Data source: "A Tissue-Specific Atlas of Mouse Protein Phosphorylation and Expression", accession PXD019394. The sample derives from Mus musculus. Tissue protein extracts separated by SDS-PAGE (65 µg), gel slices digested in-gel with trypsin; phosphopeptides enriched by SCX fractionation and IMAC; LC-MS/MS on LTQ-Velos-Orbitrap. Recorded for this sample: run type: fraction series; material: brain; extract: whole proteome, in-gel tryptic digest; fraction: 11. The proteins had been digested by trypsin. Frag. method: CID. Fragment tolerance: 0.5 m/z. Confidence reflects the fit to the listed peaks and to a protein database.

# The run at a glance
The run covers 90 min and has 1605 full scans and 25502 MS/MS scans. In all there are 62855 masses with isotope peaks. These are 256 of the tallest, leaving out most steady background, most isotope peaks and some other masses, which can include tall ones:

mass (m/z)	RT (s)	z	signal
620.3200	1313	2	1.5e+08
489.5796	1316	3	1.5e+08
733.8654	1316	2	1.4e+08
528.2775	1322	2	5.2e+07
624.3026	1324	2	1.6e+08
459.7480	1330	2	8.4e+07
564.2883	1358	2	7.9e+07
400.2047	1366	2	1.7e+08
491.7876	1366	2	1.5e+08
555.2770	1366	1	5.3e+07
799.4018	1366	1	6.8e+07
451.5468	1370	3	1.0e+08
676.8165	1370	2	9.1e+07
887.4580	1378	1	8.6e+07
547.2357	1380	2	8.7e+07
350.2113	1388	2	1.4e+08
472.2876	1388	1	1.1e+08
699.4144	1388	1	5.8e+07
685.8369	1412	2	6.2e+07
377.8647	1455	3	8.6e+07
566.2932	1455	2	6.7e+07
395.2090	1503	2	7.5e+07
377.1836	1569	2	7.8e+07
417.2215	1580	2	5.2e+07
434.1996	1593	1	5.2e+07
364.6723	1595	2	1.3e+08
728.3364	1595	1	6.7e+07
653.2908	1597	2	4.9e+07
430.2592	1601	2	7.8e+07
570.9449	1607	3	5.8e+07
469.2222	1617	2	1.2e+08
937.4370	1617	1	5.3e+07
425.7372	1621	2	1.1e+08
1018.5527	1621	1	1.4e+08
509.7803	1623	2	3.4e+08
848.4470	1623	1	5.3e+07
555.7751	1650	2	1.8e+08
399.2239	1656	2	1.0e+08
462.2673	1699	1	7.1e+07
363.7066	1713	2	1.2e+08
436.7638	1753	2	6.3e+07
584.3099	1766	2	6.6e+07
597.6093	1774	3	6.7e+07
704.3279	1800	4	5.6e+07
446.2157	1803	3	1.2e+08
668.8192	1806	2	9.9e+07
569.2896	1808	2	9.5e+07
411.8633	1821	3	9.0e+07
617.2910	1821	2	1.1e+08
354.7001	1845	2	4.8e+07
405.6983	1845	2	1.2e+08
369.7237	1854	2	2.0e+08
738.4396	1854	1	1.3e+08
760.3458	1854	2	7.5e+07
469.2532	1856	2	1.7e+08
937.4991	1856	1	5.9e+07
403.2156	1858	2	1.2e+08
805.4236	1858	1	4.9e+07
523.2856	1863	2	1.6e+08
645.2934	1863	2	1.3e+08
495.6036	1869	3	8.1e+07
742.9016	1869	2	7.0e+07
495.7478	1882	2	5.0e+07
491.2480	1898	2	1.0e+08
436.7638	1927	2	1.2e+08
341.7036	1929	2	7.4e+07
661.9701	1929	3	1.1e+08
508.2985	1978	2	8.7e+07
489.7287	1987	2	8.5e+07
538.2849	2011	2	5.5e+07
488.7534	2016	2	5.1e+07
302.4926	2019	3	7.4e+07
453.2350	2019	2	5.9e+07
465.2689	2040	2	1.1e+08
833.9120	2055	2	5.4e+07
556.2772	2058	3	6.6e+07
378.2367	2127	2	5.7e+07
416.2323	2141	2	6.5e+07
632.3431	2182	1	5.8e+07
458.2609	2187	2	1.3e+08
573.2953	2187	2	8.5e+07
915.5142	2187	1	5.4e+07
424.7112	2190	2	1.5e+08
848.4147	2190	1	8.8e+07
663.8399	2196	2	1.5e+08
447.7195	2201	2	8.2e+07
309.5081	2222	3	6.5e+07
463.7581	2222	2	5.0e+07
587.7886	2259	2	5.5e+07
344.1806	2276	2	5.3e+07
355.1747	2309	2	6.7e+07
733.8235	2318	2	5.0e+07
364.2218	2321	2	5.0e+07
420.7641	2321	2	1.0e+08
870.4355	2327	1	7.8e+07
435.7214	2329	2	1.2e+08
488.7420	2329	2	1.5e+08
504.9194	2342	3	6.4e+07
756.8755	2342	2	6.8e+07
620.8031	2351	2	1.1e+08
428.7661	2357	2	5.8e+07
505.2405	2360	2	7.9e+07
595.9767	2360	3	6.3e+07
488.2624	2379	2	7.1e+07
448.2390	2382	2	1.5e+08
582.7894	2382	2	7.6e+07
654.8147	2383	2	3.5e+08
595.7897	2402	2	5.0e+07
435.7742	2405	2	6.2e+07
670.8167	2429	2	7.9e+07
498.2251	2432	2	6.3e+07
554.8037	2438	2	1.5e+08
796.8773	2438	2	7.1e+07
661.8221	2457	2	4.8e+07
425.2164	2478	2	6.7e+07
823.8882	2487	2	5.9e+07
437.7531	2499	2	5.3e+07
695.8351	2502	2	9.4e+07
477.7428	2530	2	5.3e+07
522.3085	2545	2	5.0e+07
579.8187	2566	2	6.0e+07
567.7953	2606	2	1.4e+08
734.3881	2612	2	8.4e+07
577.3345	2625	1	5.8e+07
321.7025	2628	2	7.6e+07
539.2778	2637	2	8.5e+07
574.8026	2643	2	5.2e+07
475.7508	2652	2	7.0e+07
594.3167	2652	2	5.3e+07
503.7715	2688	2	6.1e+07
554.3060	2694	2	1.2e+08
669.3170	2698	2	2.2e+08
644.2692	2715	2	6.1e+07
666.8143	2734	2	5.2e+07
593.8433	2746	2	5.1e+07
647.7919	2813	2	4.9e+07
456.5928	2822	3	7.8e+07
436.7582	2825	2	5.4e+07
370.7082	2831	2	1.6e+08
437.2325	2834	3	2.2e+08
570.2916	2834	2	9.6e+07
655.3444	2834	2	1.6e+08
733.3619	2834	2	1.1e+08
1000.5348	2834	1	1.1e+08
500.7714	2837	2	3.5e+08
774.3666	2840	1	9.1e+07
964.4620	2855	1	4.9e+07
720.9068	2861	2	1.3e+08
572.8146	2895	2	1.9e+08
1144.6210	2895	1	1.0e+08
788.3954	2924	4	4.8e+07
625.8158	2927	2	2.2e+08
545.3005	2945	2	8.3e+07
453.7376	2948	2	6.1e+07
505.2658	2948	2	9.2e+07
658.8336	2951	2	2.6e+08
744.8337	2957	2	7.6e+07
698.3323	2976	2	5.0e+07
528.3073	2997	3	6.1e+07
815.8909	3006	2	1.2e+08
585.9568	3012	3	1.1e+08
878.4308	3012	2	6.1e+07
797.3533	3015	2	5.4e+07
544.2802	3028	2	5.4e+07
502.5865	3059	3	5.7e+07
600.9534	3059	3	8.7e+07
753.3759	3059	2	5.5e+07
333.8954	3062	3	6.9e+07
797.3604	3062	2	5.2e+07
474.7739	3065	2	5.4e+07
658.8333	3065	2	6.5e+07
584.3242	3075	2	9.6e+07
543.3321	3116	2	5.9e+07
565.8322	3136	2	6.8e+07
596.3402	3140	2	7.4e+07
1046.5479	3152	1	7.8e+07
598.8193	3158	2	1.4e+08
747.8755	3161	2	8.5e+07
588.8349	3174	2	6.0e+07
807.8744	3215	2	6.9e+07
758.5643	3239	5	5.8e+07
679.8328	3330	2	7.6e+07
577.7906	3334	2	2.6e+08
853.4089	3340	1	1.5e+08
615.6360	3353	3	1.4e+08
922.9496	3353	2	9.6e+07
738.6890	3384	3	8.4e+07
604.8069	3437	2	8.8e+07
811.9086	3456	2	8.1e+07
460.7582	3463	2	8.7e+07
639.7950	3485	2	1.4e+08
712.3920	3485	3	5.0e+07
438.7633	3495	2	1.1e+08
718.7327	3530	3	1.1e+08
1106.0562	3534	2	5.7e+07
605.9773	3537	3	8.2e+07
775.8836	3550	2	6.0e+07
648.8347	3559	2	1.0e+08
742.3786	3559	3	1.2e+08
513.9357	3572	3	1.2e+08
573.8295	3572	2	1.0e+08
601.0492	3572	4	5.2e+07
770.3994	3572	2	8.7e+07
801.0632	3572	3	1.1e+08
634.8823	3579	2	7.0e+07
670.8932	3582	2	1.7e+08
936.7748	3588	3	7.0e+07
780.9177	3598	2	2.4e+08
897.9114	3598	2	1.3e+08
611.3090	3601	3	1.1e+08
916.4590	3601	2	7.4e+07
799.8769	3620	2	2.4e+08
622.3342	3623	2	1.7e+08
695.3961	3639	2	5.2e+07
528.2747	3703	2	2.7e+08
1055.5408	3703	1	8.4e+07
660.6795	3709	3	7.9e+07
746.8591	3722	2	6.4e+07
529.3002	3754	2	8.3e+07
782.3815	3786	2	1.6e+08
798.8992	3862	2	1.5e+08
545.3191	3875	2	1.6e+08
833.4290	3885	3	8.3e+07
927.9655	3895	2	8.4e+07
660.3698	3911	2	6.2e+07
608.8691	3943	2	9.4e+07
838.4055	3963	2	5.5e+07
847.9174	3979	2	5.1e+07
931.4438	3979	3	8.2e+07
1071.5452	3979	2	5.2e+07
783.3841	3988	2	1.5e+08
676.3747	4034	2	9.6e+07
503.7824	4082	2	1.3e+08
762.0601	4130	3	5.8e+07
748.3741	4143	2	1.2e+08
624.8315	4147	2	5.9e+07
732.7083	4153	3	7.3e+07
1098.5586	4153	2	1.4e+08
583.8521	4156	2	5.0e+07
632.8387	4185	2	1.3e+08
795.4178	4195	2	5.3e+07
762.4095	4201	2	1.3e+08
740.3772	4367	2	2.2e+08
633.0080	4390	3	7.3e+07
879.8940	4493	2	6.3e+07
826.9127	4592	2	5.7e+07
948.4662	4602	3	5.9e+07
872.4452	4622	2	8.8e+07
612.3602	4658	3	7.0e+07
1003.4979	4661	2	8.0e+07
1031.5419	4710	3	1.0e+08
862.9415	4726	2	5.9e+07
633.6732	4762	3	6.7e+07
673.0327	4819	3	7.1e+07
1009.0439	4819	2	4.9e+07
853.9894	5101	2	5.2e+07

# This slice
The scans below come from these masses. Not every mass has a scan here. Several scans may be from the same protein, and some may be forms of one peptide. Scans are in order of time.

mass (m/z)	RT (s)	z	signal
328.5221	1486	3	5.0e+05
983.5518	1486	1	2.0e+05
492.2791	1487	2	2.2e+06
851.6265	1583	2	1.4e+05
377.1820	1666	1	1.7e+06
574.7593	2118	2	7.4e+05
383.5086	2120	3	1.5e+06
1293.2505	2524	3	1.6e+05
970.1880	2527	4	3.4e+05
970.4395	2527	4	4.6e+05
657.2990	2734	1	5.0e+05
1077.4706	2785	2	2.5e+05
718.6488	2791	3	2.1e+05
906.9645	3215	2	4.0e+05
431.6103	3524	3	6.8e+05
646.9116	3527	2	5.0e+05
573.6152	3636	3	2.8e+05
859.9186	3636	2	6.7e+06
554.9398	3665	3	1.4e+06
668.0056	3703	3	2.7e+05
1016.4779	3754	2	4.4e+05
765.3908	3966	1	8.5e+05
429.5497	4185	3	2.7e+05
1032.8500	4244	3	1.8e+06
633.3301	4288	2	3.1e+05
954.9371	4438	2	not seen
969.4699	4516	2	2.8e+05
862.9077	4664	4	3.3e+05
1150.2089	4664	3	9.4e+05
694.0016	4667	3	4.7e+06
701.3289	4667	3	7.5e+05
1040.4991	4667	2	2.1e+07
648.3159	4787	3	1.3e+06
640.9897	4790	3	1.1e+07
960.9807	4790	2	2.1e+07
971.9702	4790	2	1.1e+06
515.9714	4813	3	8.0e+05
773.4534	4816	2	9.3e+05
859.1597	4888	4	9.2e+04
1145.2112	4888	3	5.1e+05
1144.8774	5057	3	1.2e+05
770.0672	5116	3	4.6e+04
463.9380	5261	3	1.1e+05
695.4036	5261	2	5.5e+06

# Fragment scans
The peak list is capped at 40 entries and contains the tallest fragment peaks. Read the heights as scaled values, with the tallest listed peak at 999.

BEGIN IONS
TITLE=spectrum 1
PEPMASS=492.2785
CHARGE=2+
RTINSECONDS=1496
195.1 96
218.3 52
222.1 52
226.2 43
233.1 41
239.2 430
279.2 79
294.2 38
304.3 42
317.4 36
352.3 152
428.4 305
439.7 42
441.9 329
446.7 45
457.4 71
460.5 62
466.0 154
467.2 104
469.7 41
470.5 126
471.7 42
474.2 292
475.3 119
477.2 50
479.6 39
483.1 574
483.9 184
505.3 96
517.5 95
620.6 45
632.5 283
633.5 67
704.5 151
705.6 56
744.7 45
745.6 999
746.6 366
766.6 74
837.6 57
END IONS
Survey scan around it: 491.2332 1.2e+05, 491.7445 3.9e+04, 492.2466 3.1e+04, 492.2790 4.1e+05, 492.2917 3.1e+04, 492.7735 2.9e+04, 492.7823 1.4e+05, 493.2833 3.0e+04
Marked peaks: y2 (218.3) | y3 (317.4) | y5 (517.5) | y6 (632.5) | y7 (745.6) | y8++ (441.9) | b2 (239.2) | b3 (352.3) | b4 (467.2) | b7 (766.6) | b8 (837.6) | precursor-H2O++ (483.1) | y6 isotope (633.5) | y7 isotope (746.6)
Match: THIN[Deamidated]TVVAK (confident, 99%)

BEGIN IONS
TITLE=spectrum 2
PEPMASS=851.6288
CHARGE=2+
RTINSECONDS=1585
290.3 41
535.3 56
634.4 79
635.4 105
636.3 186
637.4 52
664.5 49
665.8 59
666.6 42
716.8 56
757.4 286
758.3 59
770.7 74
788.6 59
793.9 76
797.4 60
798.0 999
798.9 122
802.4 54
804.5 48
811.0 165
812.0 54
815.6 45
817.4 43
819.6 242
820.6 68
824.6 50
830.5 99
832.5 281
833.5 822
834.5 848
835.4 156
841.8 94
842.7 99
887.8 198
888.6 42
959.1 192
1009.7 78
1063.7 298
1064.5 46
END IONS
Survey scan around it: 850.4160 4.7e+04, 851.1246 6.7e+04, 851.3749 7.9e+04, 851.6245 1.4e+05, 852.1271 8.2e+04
Marked peaks: -
Match: no peptide assigned

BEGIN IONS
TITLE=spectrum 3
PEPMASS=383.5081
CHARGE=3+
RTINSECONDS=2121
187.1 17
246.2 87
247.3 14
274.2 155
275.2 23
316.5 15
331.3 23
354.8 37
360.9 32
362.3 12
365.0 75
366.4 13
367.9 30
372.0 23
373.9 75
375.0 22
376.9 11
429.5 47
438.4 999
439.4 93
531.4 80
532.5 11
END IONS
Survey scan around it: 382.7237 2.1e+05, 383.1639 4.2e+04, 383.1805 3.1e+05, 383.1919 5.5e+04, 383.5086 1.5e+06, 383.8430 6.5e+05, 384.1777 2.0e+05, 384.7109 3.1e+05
Marked peaks: y2 (246.2) | y7++ (438.4) | y8++ (531.4) | b2 (274.2)
Match: SWN[Deamidated]ETFHAR (fairly confident, 85%); else something else (doubtful, 15%)

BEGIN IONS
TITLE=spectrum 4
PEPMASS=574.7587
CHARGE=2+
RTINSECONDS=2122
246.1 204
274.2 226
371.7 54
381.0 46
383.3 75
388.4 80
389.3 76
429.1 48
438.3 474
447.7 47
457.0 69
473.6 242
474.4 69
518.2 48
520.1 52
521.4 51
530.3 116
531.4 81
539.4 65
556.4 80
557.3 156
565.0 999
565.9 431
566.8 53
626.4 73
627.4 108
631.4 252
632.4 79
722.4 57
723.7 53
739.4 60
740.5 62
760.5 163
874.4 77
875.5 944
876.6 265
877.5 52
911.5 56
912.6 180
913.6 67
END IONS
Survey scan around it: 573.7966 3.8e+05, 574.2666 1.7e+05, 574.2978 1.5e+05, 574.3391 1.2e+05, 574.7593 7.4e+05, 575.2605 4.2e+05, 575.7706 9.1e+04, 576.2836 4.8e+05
Marked peaks: y3 (383.3) | y4 (530.3) | y5 (631.4) | y6 (760.5) | y7 (875.5) | y7++ (438.3) | b2 (274.2) | b4 (518.2) | y2 or a2 (246.1) | y5 isotope (632.4) | y7 isotope (876.6)
Match: SWN[Deamidated]ETFHAR (confident, 99%)

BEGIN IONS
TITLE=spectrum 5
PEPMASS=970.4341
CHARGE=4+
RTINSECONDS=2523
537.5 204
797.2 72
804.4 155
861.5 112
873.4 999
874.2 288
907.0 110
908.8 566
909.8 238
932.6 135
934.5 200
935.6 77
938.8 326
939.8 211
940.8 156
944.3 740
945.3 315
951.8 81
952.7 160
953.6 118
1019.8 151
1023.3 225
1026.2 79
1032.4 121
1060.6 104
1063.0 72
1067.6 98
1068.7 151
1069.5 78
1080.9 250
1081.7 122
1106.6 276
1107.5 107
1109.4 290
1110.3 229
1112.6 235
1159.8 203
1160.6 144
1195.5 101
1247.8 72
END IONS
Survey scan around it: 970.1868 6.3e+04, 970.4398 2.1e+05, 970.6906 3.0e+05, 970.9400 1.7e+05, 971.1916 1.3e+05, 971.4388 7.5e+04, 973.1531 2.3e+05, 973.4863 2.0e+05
Marked peaks: y9 (952.7) | y17++ (873.4) | y25++ (1195.5) | y33+++ (1026.2) | b7 (804.4) | b8 (861.5) | b9 (932.6) | b10 (1060.6) | b23++ (1067.6) | y9 isotope (953.6)
Match: AEDEVMEGAQGGEDAATGDSAAAPAAEEPQAPAEN[Deamidated]APKPK (tentative, 50%); else AEDEVMEGAQGGEDAATGDSAAAPAAEEPQ[Deamidated]APAENAPKPK (doubtful, 20%); else something else (doubtful, 30%)

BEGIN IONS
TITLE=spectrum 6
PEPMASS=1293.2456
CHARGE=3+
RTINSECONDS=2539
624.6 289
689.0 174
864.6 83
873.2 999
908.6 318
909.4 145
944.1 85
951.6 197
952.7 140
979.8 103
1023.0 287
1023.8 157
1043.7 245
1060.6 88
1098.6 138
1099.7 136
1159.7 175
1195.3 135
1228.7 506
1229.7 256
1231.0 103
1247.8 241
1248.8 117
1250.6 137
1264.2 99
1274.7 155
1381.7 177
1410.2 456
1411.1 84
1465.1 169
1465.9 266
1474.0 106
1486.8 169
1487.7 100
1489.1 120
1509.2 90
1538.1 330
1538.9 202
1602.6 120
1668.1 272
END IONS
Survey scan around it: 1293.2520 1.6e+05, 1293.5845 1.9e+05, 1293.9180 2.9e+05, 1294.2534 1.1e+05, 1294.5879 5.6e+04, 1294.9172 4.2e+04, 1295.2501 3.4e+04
Marked peaks: y9 (951.6) | y12 (1247.8) | y12++ (624.6) | y13++ (689.0) | y17++ (873.2) | y18++ (908.6) | y19++ (944.1) | y20++ (979.8) | y24++ (1159.7) | y25++ (1195.3) | y26++ (1231.0) | y31++ (1474.0) | y32++ (1509.2) | y33++ (1538.1) | y34++ (1602.6) | y35++ (1668.1) | b10 (1060.6) | y21++ or b22-H2O++ (1023.0) | y9 isotope (952.7) | y12 isotope (1248.8)
Match: AEDEVMEGAQGGEDAATGDSAAAPAAEEPQAPAENAPKPK (fairly confident, 90%)

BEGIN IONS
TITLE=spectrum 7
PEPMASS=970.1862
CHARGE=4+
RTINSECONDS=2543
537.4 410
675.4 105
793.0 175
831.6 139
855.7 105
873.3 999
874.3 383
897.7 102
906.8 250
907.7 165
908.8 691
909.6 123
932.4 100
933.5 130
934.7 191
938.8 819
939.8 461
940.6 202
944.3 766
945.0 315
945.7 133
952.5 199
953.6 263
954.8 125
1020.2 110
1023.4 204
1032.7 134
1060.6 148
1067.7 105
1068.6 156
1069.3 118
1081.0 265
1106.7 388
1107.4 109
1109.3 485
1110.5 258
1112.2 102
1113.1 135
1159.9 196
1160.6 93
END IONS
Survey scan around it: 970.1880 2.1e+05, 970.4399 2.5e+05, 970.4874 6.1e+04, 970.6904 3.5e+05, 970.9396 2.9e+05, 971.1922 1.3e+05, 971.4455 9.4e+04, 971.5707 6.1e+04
The same neutral mass as scan 6, at another charge and at about the same time. Shared peaks include scan 6's b10, y17++, y18++, y19++ and y24++.
Marked peaks: y17++ (873.3) | y18++ (908.8) | y19++ (944.3) | y22++ (1081.0) | y23++ (1109.3) | y24++ (1159.9) | y34+++ (1068.6) | b6 (675.4) | b9 (932.4) | b10 (1060.6) | b23++ (1067.7) | y9-H2O (933.5)
Match: AEDEVMEGAQGGEDAATGDSAAAPAAEEPQAPAENAPKPK (fairly confident, 90%)

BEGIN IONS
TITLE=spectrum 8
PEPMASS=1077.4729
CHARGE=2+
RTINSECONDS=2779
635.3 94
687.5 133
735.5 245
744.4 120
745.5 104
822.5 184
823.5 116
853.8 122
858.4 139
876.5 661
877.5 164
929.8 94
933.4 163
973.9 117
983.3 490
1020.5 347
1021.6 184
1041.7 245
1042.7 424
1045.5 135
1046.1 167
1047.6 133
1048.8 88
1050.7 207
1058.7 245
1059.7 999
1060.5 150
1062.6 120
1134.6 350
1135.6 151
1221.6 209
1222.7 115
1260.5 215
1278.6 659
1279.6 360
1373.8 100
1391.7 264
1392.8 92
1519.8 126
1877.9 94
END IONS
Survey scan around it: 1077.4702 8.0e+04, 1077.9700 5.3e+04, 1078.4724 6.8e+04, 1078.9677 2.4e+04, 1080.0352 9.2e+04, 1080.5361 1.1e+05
Marked peaks: y6 (735.5) | y7 (822.5) | y9 (1020.5) | y11 (1134.6) | y12 (1221.6) | y13 (1278.6) | y14 (1391.7) | y15 (1519.8) | y17++ (853.8) | y20++ (983.3) | b6 (635.3) | b8 (876.5) | b9 (933.4) | y14-H2O (1373.8) | y14-H2O++ (687.5) | b8-H2O (858.4) | y7 isotope (823.5) | b8 isotope (877.5) | y9 isotope (1021.6) | y11 isotope (1135.6) | y12 isotope (1222.7) | y13 isotope (1279.6) | y14 isotope (1392.8)
Match: [Acetyl]-M[Oxidation]DGSGEQLGSGGPTSSEQIMK (confident, 99%)

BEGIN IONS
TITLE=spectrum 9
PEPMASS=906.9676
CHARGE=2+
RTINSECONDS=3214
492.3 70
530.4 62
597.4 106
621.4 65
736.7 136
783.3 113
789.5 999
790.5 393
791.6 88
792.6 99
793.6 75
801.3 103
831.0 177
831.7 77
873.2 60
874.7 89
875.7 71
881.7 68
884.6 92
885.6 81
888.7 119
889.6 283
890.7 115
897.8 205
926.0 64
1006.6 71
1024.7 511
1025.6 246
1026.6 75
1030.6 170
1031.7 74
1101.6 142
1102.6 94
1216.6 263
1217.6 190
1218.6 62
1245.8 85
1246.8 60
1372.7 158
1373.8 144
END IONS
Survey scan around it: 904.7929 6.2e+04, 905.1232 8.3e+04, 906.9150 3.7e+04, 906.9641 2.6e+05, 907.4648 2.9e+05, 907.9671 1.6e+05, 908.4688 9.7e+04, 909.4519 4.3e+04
Marked peaks: y4 (492.3) | y5 (621.4) | y7 (789.5) | y9 (1030.6) | y10 (1101.6) | y11 (1216.6) | y13 (1372.7) | y14++ (736.7) | y15++ (801.3) | b6 (597.4) | b10 (1024.7) | y8-H2O (884.6) | b10-H2O (1006.6) | y7 isotope (790.5) | b10 isotope (1025.6) | y9 isotope (1031.7) | y10 isotope (1102.6) | y11 isotope (1217.6) | y13 isotope (1373.8)
Match: VLEVGVDAQLPAEEESK (confident, 99%)

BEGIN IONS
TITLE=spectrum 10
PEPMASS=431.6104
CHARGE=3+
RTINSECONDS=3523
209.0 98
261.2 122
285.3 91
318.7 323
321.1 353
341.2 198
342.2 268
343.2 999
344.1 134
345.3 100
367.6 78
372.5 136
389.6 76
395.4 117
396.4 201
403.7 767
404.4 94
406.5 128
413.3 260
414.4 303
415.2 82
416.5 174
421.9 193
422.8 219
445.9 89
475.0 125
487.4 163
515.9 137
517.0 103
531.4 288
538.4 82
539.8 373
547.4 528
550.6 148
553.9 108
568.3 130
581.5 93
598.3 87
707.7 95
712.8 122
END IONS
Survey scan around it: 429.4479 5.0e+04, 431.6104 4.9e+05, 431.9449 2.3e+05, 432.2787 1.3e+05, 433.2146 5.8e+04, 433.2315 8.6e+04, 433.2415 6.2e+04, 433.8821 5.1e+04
Marked peaks: y5 (487.4) | y9++ (414.4) | b6++ (318.7) | b7 (707.7) | b8++ (403.7) | b10++ (475.0) | b11++ (531.4)
Match: RPLVGLAVAALGR (confident, 98%)

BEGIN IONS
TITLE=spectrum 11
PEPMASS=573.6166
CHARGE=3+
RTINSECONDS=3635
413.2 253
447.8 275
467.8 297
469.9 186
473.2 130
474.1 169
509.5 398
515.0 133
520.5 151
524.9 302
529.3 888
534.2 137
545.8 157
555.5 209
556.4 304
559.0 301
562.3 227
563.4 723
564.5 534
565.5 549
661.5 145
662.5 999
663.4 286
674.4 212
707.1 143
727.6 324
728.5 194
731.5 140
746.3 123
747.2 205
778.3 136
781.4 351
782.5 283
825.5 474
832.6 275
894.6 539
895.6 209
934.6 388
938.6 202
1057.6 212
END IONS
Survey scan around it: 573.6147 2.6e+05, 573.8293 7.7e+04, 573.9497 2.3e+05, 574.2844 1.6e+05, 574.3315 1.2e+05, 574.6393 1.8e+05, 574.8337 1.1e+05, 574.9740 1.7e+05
Marked peaks: y5 (563.4) | y6 (662.5) | y7 (825.5) | y7++ (413.2) | y8 (938.6) | y8++ (469.9) | y9++ (534.2) | b6 (781.4) | b7 (894.6) | b7++ (447.8) | b8 (1057.6) | b8++ (529.3) | y11-H2O++ (661.5) | b8-H2O++ (520.5) | y6 isotope (663.4) | b7 isotope (895.6)
Match: YTDC[Carbamidomethyl]LQLYVN[Deamidated]STLK (fairly confident, 95%)

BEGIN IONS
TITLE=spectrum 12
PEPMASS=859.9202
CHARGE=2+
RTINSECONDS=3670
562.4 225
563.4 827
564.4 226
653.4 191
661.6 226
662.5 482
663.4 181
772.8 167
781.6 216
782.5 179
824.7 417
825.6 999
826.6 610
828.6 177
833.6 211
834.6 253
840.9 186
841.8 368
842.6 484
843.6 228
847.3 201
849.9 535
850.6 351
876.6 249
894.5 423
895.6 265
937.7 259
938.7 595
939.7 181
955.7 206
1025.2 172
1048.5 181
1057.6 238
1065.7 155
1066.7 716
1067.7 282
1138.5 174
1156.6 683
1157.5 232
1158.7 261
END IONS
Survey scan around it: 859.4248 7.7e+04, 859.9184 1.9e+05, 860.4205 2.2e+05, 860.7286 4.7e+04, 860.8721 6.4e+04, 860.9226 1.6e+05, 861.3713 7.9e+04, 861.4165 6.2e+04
The same neutral mass as scan 11, in a different charge state. The peaks in common include scan 11's b6, b7, b8, y5, y6, y7 and y8.
Marked peaks: y5 (563.4) | y6 (662.5) | y7 (825.6) | y8 (938.7) | y9 (1066.7) | b5 (653.4) | b6 (781.6) | b7 (894.5) | b8 (1057.6) | b9 (1156.6) | b7-H2O (876.6) | b9-H2O (1138.5) | y5 isotope (564.4) | y6 isotope (663.4) | y7 isotope (826.6) | b7 isotope (895.6) | y8 isotope (939.7) | y9 isotope (1067.7) | b9 isotope (1157.5)
Match: YTDC[Carbamidomethyl]LQLYVN[Deamidated]STLK (leaning, 80%); else something else (doubtful, 20%)

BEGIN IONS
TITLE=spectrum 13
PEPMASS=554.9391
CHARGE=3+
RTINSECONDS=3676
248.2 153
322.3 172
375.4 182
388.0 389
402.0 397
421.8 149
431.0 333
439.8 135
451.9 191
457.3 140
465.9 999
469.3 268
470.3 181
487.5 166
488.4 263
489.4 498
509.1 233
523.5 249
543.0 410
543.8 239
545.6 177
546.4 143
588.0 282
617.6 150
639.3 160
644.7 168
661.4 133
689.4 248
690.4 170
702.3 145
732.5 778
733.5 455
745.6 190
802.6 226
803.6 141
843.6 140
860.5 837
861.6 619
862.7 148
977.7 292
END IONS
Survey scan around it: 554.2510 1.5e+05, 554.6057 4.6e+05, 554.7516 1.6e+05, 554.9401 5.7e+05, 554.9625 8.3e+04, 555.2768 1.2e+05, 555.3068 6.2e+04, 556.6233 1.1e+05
Marked peaks: y3 (375.4) | y4 (489.4) | y6 (733.5) | b4 (488.4) | b7 (802.6) | b7++ (402.0) | b8++ (465.9) | b9++ (523.5) | b10++ (588.0) | b12++ (702.3) | y7-H2O (843.6) | b7 isotope (803.6)
Match: MLKDEGQKDENDLK (fairly confident, 95%)

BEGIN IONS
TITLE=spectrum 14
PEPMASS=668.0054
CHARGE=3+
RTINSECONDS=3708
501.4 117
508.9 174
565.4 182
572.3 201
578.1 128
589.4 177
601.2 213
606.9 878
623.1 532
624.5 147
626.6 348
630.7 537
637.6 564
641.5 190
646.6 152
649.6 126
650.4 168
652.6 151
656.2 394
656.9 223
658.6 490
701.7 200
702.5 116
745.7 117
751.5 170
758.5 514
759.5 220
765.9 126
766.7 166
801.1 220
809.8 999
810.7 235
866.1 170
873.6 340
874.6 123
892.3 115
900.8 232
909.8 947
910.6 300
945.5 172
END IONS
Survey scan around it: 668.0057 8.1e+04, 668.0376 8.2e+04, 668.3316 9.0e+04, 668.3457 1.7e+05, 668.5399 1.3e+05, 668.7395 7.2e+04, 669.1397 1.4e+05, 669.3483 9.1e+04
Marked peaks: -
Match: unknown

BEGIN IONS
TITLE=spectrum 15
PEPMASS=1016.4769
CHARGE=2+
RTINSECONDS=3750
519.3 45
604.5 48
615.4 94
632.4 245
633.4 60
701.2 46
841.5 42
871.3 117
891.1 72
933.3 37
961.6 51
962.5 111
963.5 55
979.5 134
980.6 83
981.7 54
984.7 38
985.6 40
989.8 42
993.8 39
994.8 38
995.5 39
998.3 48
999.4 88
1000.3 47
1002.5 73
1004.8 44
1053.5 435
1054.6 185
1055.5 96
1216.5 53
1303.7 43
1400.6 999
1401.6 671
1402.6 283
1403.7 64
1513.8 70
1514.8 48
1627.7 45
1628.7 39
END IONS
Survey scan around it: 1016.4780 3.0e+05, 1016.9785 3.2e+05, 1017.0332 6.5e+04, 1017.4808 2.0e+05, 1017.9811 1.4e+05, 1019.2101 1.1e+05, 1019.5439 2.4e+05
Marked peaks: y6 (841.5) | y8 (1053.5) | y9 (1216.5) | y10 (1303.7) | y11 (1400.6) | y12 (1513.8) | y13 (1627.7) | y14++ (871.3) | b4 (519.3) | b5 (632.4) | b8 (979.5) | b5-NH3 (615.4) | b8-H2O (961.6) | b8-NH3 (962.5) | a5 (604.5) | b5 isotope (633.4) | b8-NH3 isotope (963.5) | b8 isotope (980.6) | y8 isotope (1054.6) | y11 isotope (1401.6) | y12 isotope (1514.8) | y13 isotope (1628.7)
Match: YQLNLPSYPDTEC[Propionamide]VYR (leaning, 70%); else something else (doubtful, 30%)

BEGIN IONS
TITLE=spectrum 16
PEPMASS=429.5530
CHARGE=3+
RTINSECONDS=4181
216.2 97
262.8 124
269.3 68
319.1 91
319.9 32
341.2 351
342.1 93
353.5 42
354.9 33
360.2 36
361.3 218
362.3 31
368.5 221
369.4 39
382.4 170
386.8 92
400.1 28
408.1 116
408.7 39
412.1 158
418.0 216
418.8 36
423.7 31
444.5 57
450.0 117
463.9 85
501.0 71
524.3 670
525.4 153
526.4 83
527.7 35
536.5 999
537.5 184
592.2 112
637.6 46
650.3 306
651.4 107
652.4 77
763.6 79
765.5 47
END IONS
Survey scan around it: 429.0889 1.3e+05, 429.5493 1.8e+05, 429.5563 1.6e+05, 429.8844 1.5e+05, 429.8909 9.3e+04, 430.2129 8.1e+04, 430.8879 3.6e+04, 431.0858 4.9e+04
Marked peaks: y2 (361.3) | y3 (524.3) | y3++ (262.8) | y4 (637.6) | y6++ (444.5) | y7++ (501.0) | y8++ (536.5) | b2 (216.2) | b6 (650.3) | b7 (763.6) | b8++ (463.9) | b7++ or b4-H2O (382.4) | precursor-H2O+++ (423.7) | y2 isotope (362.3) | y3 isotope (525.4) | b6 isotope (651.4)
Match: SQAIDLLYWR and a sodium ion in place of a proton (+21.982 Da), position not fixed by the fragments (fairly confident, 90%)

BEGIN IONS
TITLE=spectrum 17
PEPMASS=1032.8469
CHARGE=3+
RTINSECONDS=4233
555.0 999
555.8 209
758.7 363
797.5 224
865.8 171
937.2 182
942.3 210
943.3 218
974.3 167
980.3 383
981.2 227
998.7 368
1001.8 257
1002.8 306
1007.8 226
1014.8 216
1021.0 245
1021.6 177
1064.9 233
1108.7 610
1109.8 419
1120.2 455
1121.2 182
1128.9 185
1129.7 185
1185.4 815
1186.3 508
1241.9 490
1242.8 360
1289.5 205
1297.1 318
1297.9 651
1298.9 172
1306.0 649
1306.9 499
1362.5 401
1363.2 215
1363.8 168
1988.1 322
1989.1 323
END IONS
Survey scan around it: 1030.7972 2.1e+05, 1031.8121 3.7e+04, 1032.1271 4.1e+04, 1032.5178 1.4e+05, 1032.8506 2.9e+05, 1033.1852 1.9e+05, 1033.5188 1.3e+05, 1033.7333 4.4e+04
Marked peaks: y6 (797.5) | y9 (1108.7) | y9++ (555.0) | y12++ (758.7) | y14++ (865.8) | y16++ (1007.8) | y17++ (1064.9) | y18++ (1128.9) | y19++ (1185.4) | y20++ (1241.9) | y21++ (1306.0) | y22++ (1362.5) | y24+++ (980.3) | y9 isotope (1109.8)
Match: SALTIQLIQN[Deamidated]HFVDEYDPTIEDSYRK (tentative, 55%); else SALTIQLIQ[Deamidated]NHFVDEYDPTIEDSYRK (doubtful, 10%); else something else (doubtful, 35%)

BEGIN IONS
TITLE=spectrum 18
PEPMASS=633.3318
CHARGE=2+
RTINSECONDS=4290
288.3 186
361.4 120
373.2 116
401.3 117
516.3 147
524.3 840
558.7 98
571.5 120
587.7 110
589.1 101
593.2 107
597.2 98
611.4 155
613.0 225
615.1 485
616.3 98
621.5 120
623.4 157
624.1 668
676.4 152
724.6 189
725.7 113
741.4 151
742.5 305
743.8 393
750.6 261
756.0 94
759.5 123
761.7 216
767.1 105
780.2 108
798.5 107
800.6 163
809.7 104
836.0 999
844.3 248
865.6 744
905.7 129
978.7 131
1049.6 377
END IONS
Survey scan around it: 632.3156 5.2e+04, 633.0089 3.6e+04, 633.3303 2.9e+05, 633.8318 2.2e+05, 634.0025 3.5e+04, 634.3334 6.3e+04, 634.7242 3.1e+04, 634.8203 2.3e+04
Compared with scan 16, this peptide measures about 20.99 Da lighter. The peaks in common include that scan's y2 and y3. Moved by the same mass: scan 16's b7 to 742.5.
Marked peaks: y2 (361.4) | y3 (524.3) | y5 (750.6) | y6 (865.6) | y7 (978.7) | y8 (1049.6) | b3 (288.3) | b4 (401.3) | b5 (516.3) | b7 (742.5) | b8 (905.7) | b6-H2O (611.4) | b7-H2O (724.6) | a4 (373.2) | precursor-H2O++ (624.1) | b7-H2O isotope (725.7)
Match: SQ[Deamidated]AIDLLYWR (fairly confident, 95%)

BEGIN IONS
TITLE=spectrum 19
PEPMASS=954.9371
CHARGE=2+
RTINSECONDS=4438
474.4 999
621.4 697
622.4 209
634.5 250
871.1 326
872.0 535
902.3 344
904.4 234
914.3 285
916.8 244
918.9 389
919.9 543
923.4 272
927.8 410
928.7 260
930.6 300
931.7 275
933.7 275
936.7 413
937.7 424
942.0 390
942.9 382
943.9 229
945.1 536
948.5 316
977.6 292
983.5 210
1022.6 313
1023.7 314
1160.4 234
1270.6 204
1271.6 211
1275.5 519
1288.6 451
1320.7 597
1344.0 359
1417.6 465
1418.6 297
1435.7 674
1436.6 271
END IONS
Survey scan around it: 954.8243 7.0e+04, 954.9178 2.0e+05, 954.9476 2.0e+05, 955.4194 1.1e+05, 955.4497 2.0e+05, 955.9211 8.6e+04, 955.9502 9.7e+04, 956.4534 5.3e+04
Marked peaks: y4 (474.4) | y5 (621.4) | y8 (977.6) | y11 (1320.7) | b11 (1288.6) | b12 (1435.7) | b8-H2O (914.3) | b11-H2O (1270.6) | b11-NH3 (1271.6) | y5 isotope (622.4) | b12 isotope (1436.6)
Match: DQMTIDDLNEIFPETK (leaning, 80%); else something else (doubtful, 20%)

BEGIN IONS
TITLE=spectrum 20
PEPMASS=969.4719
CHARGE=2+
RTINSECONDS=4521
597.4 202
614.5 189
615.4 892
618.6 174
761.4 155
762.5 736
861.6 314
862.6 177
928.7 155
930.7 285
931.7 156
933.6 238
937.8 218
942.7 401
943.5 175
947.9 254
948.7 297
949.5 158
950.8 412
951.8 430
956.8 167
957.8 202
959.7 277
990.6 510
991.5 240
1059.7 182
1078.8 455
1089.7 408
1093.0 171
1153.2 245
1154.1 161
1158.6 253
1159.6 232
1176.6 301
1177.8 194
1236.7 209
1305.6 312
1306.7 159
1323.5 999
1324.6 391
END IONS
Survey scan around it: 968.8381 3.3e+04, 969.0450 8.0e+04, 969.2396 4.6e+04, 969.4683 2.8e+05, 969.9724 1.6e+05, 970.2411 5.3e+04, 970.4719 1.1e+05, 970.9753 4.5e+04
Marked peaks: y6 (762.5) | y7 (861.6) | y8 (990.6) | y9 (1089.7) | y10 (1236.7) | b8 (948.7) | b10 (1176.6) | b9-H2O (1059.7) | b10-H2O (1158.6) | b5-H2O or y5-H2O (597.4) | y5 or b5 (615.4) | y8 isotope (991.5) | b10-H2O isotope (1159.6) | b10 isotope (1177.8)
Match: TIDWVSFVEVM[Oxidation]PQN[Deamidated]QK (tentative, 40%); else TIDWVSFVEVM[Oxidation]PQ[Deamidated]NQK (doubtful, 20%); else TIDWVSFVEVM[Oxidation]PQNQ[Deamidated]K (doubtful, 15%); else something else (doubtful, 25%)

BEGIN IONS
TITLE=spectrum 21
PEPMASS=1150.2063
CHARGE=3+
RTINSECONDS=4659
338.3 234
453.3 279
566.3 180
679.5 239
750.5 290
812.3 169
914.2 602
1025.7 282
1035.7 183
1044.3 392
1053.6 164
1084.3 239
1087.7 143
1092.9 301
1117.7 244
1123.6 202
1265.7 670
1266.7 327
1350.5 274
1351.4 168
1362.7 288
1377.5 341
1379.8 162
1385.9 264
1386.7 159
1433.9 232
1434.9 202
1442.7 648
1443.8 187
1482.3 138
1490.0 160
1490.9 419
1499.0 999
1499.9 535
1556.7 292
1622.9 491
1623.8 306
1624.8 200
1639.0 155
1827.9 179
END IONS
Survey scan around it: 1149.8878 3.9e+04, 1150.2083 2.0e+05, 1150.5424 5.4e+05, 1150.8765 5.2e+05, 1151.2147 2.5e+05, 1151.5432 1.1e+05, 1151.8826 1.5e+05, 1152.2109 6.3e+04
Marked peaks: y2 (338.3) | y3 (453.3) | y4 (566.3) | y5 (679.5) | y6 (750.5) | y9 (1053.6) | y11 (1265.7) | y12 (1379.8) | y16++ (914.2) | y18++ (1044.3) | y19++ (1117.7) | y23++ (1377.5) | b9 (1087.7) | b11 (1362.7) | b13 (1622.9) | b18++ (1092.9) | b23++ (1350.5) | b24++ (1385.9) | b26++ (1499.0) | b27++ (1556.7) | b26-H2O++ (1490.0) | y11 isotope (1266.7) | b13 isotope (1623.8)
Match: HILANFNNYQFFIGENM[Oxidation]NPDGM[Oxidation]VALLDYR (fairly confident, 90%)

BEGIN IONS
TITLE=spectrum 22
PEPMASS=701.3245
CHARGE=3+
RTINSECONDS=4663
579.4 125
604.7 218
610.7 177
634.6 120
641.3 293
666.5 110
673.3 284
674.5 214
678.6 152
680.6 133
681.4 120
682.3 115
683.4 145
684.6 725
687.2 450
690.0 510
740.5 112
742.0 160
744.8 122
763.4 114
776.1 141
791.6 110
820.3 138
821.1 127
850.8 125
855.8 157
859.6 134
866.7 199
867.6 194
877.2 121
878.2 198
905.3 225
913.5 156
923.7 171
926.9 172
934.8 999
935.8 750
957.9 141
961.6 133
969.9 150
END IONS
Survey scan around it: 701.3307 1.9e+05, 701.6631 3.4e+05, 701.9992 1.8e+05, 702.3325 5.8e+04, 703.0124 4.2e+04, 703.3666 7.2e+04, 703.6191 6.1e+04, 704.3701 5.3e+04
Marked peaks: -
Match: no reliable match

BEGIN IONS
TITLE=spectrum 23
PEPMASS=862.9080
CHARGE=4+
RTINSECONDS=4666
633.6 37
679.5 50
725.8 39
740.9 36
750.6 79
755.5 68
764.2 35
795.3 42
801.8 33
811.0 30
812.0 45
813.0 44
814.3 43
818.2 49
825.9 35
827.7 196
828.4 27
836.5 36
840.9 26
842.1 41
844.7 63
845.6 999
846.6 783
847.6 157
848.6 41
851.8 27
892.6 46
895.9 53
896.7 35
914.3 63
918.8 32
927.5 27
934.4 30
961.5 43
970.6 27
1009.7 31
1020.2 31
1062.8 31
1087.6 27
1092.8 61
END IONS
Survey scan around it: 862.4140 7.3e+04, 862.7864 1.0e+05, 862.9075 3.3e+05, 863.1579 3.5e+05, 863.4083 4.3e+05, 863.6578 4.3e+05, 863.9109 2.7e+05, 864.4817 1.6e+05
Marked peaks: b9 (1087.6)
Match: HILANFNNYQFFIGENM[Oxidation]NPDGM[Oxidation]VALLDYR (fairly confident, 90%)

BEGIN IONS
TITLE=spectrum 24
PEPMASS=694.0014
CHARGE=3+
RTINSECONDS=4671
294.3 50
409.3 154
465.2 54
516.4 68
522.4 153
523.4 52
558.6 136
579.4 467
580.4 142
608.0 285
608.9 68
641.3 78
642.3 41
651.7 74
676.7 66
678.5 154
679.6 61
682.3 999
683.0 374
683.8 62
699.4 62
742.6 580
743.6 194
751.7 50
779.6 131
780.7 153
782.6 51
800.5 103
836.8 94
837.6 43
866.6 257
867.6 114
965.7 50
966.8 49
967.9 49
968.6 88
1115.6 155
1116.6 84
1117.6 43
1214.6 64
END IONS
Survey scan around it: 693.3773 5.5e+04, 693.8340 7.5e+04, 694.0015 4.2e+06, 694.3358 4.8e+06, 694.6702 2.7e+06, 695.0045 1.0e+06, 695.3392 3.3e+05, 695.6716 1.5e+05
Marked peaks: y2 (294.3) | y3 (409.3) | y4 (522.4) | y5 (579.4) | y6 (678.5) | y7 (779.6) | y8 (866.6) | y9 (965.7) | b4 (465.2) | b6 (699.4) | b7 (800.5) | b9 (968.6) | b10 (1115.6) | b10++ (558.6) | b11 (1214.6) | b11++ (608.0) | b14++ (751.7) | b16++ (836.8) | b14-H2O++ (742.6) | y4 isotope (523.4) | y5 isotope (580.4) | y6 isotope (679.6) | y8 isotope (867.6) | b10 isotope (1116.6)
Match: YADDSFTPAFVSTVGIDFK (confident, 99%)

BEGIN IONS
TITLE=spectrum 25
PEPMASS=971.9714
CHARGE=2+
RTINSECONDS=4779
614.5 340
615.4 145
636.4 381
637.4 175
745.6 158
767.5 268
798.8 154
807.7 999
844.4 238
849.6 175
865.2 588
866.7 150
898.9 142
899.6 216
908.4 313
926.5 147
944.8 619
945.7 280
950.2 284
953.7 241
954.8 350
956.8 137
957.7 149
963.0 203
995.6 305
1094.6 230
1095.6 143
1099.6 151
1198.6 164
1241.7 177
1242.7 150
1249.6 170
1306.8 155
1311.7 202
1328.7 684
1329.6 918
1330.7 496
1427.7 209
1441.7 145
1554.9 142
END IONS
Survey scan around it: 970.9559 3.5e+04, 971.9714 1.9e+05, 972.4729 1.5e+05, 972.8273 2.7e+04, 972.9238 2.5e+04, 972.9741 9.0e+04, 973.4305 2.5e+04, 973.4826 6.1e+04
Marked peaks: y5 (614.5) | y6 (745.6) | y7 (844.4) | y8 (995.6) | y9 (1094.6) | y10 (1241.7) | y11 (1328.7) | y12 (1427.7) | y13++ (807.7) | y14++ (865.2) | b7 (849.6) | b9 (1099.6) | b10 (1198.6) | b11 (1329.6) | b13 (1554.9) | b11-H2O or y11-NH3 (1311.7) | precursor-H2O++ (963.0) | y9 isotope (1095.6) | y10 isotope (1242.7) | b11 isotope (1330.7)
Match: TIDWVSFVEVMPQNQK with a sodium ion in place of a proton (+21.982 Da); the site is not settled (fairly confident, 90%)

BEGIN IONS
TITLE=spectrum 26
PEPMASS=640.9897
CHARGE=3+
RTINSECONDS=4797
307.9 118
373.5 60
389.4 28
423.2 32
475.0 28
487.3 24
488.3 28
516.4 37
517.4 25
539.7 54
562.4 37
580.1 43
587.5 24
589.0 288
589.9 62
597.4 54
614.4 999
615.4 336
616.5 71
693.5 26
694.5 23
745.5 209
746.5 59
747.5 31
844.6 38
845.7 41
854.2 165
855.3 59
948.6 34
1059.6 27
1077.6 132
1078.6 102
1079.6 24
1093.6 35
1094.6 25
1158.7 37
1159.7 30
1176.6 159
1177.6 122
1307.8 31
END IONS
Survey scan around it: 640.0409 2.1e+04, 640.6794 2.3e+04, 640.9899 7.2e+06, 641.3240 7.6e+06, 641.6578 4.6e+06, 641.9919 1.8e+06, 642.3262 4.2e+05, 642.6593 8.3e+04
Relative to scan 25, this peptide measures about 21.98 Da lighter. Shared peaks include scan 25's y5, y6 and y7. Shifted by that mass, divided by the ion's charge: scan 25's b9 to 1077.6, b10 to 1176.6, b11 to 1307.8, y14++ to 854.2.
Marked peaks: y3 (389.4) | y5 (614.4) | y5++ (307.9) | y6 (745.5) | y6++ (373.5) | y7 (844.6) | y8++ (487.3) | y14++ (854.2) | b4 (516.4) | b8 (948.6) | b8++ (475.0) | b9 (1077.6) | b10 (1176.6) | b10++ (589.0) | b11 (1307.8) | b9-H2O (1059.6) | b10-H2O (1158.7) | y6 isotope (746.5) | b9 isotope (1078.6) | b10-H2O isotope (1159.7) | b10 isotope (1177.6)
Match: TIDWVSFVEVMPQNQK (confident, 99%)

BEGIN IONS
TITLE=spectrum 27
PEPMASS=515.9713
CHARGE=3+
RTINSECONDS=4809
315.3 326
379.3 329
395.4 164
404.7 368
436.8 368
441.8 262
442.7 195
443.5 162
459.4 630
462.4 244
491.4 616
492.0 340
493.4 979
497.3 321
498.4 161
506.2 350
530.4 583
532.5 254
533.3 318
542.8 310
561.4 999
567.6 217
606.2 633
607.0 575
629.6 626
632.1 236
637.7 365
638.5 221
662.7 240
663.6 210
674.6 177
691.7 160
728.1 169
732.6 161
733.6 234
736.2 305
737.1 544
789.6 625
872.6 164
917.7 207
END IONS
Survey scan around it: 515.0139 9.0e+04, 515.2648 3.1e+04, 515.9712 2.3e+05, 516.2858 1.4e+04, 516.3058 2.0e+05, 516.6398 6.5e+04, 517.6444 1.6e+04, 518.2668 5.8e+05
Marked peaks: y4 (462.4) | y5 (561.4) | y6 (674.6) | y7 (789.6) | y7++ (395.4) | y8 (917.7) | y8++ (459.4) | b4 (530.4) | b5 (629.6) | b5++ (315.3) | b6++ (379.3) | b7 (872.6) | b7++ (436.8) | b8++ (493.4) | b9++ (542.8) | b12-H2O++ (691.7)
Match: RLFLVQDLVDSLK (confident, 99%)

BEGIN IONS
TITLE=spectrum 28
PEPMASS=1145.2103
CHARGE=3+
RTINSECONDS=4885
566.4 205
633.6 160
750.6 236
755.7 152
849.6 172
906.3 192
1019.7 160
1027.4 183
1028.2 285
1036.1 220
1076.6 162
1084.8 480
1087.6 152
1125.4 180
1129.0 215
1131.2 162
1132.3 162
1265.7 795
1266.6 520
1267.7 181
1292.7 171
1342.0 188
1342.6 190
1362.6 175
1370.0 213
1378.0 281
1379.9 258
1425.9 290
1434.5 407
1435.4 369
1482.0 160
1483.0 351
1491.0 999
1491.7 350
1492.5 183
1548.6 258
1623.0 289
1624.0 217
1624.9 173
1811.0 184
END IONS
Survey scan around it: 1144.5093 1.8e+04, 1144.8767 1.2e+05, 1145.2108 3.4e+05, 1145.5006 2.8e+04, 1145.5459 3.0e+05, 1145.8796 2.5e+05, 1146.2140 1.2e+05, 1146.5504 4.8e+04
Marked peaks: y4 (566.4) | y6 (750.6) | y7 (849.6) | y11 (1265.7) | y11++ (633.6) | y12 (1379.9) | y16 (1811.0) | y16++ (906.3) | y18++ (1036.1) | b9 (1087.6) | b12++ (755.7) | b13 (1623.0) | b18++ (1084.8) | b22++ (1292.7) | b24++ (1378.0) | b25++ (1434.5) | b26++ (1491.0) | b27++ (1548.6) | b26-H2O++ (1482.0) | y11 isotope (1266.6) | b13 isotope (1624.0)
Match: HILANFNNYQFFIGENMNPDGM[Oxidation]VALLDYR at M+1 (leaning, 80%); else something else (doubtful, 20%)

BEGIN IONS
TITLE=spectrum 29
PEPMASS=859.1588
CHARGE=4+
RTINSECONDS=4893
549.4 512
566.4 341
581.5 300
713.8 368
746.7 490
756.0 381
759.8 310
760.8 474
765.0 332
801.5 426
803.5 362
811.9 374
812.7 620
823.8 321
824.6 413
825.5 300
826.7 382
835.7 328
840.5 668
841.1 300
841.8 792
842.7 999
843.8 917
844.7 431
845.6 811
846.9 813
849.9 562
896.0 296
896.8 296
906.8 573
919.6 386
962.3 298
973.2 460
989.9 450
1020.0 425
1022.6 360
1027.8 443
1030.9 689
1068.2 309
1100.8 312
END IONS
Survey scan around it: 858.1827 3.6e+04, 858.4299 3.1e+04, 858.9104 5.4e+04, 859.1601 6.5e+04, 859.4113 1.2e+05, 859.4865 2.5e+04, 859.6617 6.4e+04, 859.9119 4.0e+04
Marked peaks: y4 (566.4) | y14++ (812.7) | b5 (549.4) | b14++ (840.5) | b17++ (1027.8) | b15-H2O++ (896.0) | b16++ or y17++ (962.3)
Match: HILANFNNYQFFIGENMNPDGM[Oxidation]VALLDYR at M+1 (doubtful, 20%); else HILANFNNYQFFIGENM[Oxidation]NPDGMVALLDYR at M+1 (doubtful, 10%); else HILANFNNYQFFIGEN[Deamidated]MNPDGM[Oxidation]VALLDYR (doubtful, 5%); else something else (leaning, 65%)

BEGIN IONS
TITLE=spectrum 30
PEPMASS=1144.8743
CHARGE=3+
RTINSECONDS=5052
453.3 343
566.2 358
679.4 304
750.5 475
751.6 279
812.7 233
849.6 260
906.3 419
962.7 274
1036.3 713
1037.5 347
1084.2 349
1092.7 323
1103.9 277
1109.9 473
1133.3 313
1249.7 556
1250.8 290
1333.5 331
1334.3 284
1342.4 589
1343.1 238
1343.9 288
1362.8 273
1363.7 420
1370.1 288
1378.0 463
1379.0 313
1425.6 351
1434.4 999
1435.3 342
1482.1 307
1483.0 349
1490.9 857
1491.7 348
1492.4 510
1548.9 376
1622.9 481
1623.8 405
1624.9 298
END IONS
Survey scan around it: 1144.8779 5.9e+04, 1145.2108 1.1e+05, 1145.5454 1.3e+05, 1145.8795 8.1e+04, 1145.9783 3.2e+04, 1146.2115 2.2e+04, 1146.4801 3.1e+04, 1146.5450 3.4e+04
Against scan 21, this peptide measures about 16.00 Da lighter. The peaks in common include that scan's b11, b13, b18++, y3, y4, y5 and y6. Moved by the same mass, divided by the ion's charge: that scan's b23++ to 1342.4, b24++ to 1378.0, b26++ to 1490.9, y11 to 1249.7, y12 to 1363.7.
Marked peaks: y3 (453.3) | y4 (566.2) | y5 (679.4) | y6 (750.5) | y7 (849.6) | y11 (1249.7) | y12 (1363.7) | y16++ (906.3) | y17++ (962.7) | y18++ (1036.3) | y19++ (1109.9) | b11 (1362.8) | b13 (1622.9) | b18++ (1092.7) | b23++ (1342.4) | b24++ (1378.0) | b25++ (1434.4) | b26++ (1490.9) | y6 isotope (751.6) | y11 isotope (1250.8) | b13 isotope (1623.8)
Match: HILANFNNYQFFIGENM[Oxidation]NPDGMVALLDYR (fairly confident, 90%)

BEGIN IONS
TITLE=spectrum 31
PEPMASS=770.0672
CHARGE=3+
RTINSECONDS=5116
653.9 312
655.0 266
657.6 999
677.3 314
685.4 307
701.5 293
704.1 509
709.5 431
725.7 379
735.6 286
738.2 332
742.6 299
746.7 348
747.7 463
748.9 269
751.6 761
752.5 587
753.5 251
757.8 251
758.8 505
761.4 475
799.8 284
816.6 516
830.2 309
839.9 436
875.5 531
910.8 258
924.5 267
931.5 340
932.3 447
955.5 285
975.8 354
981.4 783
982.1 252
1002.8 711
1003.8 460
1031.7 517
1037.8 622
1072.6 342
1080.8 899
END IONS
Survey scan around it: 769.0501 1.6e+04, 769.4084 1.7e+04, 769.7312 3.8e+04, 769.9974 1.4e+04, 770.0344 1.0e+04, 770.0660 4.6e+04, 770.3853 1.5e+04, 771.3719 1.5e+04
Marked peaks: y7 (701.5) | y8 (816.6) | y9 (1002.8) | y13++ (709.5) | b6 (677.3) | b14++ (746.7) | b18++ (931.5) | b19++ (981.4) | b20++ (1037.8) | y9 isotope (1003.8)
Match: LQQYGSGGVGC[Carbamidomethyl]VVWDAAIVLSK at M+1 (tentative, 45%); else LQ[Deamidated]QYGSGGVGC[Carbamidomethyl]VVWDAAIVLSK (doubtful, 25%); else LQQ[Deamidated]YGSGGVGC[Carbamidomethyl]VVWDAAIVLSK (doubtful, 20%)

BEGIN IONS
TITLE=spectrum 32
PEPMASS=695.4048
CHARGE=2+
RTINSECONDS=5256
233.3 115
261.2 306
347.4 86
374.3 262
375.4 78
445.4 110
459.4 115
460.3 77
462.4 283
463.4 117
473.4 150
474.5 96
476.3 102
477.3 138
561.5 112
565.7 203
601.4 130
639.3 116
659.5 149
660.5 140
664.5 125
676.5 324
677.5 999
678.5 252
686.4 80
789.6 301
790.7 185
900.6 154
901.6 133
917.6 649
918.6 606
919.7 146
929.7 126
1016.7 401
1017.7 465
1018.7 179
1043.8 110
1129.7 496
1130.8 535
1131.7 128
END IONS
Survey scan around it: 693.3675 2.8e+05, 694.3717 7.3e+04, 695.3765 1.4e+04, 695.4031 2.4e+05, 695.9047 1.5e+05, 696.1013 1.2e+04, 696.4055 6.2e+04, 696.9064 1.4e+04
Against scan 27, this peptide measures about 156.10 Da lighter. Shared peaks include that scan's y4, y5, y7, y8 and y8++. Moved by the same mass: scan 27's b4 to 374.3 (b3 here), b5 to 473.4 (b4 here).
Marked peaks: y3 (347.4) | y4 (462.4) | y5 (561.5) | y7 (789.6) | y8 (917.6) | y8++ (459.4) | y9 (1016.7) | y10 (1129.7) | y10++ (565.7) | b2 (261.2) | b3 (374.3) | b4 (473.4) | b5 (601.4) | b10 (1130.8) | a2 (233.3) | a4 (445.4) | y8-NH3 or a8 (900.6) | precursor-H2O++ (686.4) | b3 isotope (375.4) | y4 isotope (463.4) | y7 isotope (790.7) | b10 isotope (1131.7)
Match: LFLVQDLVDSLK (confident, 99%)

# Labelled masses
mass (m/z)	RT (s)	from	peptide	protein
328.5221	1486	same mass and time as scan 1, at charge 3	THIN[Deamidated]TVVAK	Rtn1
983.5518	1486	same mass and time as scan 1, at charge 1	THIN[Deamidated]TVVAK	Rtn1
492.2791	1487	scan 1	THIN[Deamidated]TVVAK	Rtn1
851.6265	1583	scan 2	unlabelled	-
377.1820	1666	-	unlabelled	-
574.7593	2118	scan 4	SWN[Deamidated]ETFHAR	Atp5pd
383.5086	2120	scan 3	SWN[Deamidated]ETFHAR	Atp5pd
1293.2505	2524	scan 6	AEDEVMEGAQGGEDAATGDSAAAPAAEEPQAPAENAPKPK	Nap1l5
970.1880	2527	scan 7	AEDEVMEGAQGGEDAATGDSAAAPAAEEPQAPAENAPKPK	Nap1l5
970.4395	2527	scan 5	AEDEVMEGAQGGEDAATGDSAAAPAAEEPQAPAEN[Deamidated]APKPK (uncertain)	Nap1l5, if the peptide is right
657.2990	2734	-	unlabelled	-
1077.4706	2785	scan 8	[Acetyl]-M[Oxidation]DGSGEQLGSGGPTSSEQIMK	Bax
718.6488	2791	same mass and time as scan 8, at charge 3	[Acetyl]-M[Oxidation]DGSGEQLGSGGPTSSEQIMK	Bax
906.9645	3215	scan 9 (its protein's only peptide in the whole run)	VLEVGVDAQLPAEEESK	Pou6f1 (rests on one peptide)
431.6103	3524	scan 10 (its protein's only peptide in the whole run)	RPLVGLAVAALGR	Guk1 (rests on one peptide)
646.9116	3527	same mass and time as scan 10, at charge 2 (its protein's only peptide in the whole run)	RPLVGLAVAALGR	Guk1 (rests on one peptide)
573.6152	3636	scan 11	YTDC[Carbamidomethyl]LQLYVN[Deamidated]STLK	Rtn1
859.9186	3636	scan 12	YTDC[Carbamidomethyl]LQLYVN[Deamidated]STLK (uncertain)	Rtn1, if the peptide is right
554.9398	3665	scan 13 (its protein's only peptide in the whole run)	MLKDEGQKDENDLK	Mical2 (rests on one peptide)
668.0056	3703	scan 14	unlabelled	-
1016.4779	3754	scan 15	YQLNLPSYPDTEC[Propionamide]VYR (uncertain)	Naxe, if the peptide is right
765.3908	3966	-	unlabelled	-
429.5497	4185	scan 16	SQAIDLLYWR plus a sodium ion in place of a proton (+21.982 Da), site not determined	Rtn1
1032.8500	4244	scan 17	SALTIQLIQN[Deamidated]HFVDEYDPTIEDSYRK (uncertain)	Hras (or a close relative), if the peptide is right
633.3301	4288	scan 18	SQ[Deamidated]AIDLLYWR	Rtn1
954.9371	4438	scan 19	DQMTIDDLNEIFPETK (uncertain)	Atp5pd, if the peptide is right
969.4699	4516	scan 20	TIDWVSFVEVM[Oxidation]PQN[Deamidated]QK (only a guess)	Atp5pd, if the peptide is right
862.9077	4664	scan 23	HILANFNNYQFFIGENM[Oxidation]NPDGM[Oxidation]VALLDYR	Tpt1
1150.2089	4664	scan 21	HILANFNNYQFFIGENM[Oxidation]NPDGM[Oxidation]VALLDYR	Tpt1
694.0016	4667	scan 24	YADDSFTPAFVSTVGIDFK	Rab3a (or a close relative)
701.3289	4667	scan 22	unlabelled	-
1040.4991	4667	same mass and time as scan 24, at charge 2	YADDSFTPAFVSTVGIDFK	Rab3a (or a close relative)
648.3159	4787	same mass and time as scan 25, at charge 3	TIDWVSFVEVMPQNQK plus a sodium ion in place of a proton (+21.982 Da), site not determined	Atp5pd
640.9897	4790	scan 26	TIDWVSFVEVMPQNQK	Atp5pd
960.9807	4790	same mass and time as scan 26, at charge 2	TIDWVSFVEVMPQNQK	Atp5pd
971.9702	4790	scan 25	TIDWVSFVEVMPQNQK plus a sodium ion in place of a proton (+21.982 Da), site not determined	Atp5pd
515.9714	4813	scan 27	RLFLVQDLVDSLK	Rtn1
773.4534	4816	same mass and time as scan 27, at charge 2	RLFLVQDLVDSLK	Rtn1
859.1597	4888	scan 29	HILANFNNYQFFIGENMNPDGM[Oxidation]VALLDYR at M+1 (only a guess)	Tpt1, if the peptide is right
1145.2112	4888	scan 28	HILANFNNYQFFIGENMNPDGM[Oxidation]VALLDYR at M+1 (uncertain)	Tpt1, if the peptide is right
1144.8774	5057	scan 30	HILANFNNYQFFIGENM[Oxidation]NPDGMVALLDYR	Tpt1
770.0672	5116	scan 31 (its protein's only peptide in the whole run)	LQQYGSGGVGC[Carbamidomethyl]VVWDAAIVLSK at M+1 (uncertain)	Vcpkmt (rests on one peptide)
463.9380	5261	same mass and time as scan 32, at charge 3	LFLVQDLVDSLK	Rtn1
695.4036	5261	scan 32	LFLVQDLVDSLK	Rtn1

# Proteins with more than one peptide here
- Scans 1, 11, 16, 18, 27 and 32: 5 peptides of Reticulon (Rtn1, A3QM89). These scans cover residues 64-73, 152-165, 169-181 and 232-240 of its 253 residues. Scan 12 may belong here too.
- Scans 3, 4, 25 and 26: 2 peptides of ATP synthase peripheral stalk subunit d, mitochondrial (Atp5pd, Q9DCX2). These scans cover residues 10-25 and 33-41 of its 161 residues. Scans 19 and 20 may belong here too.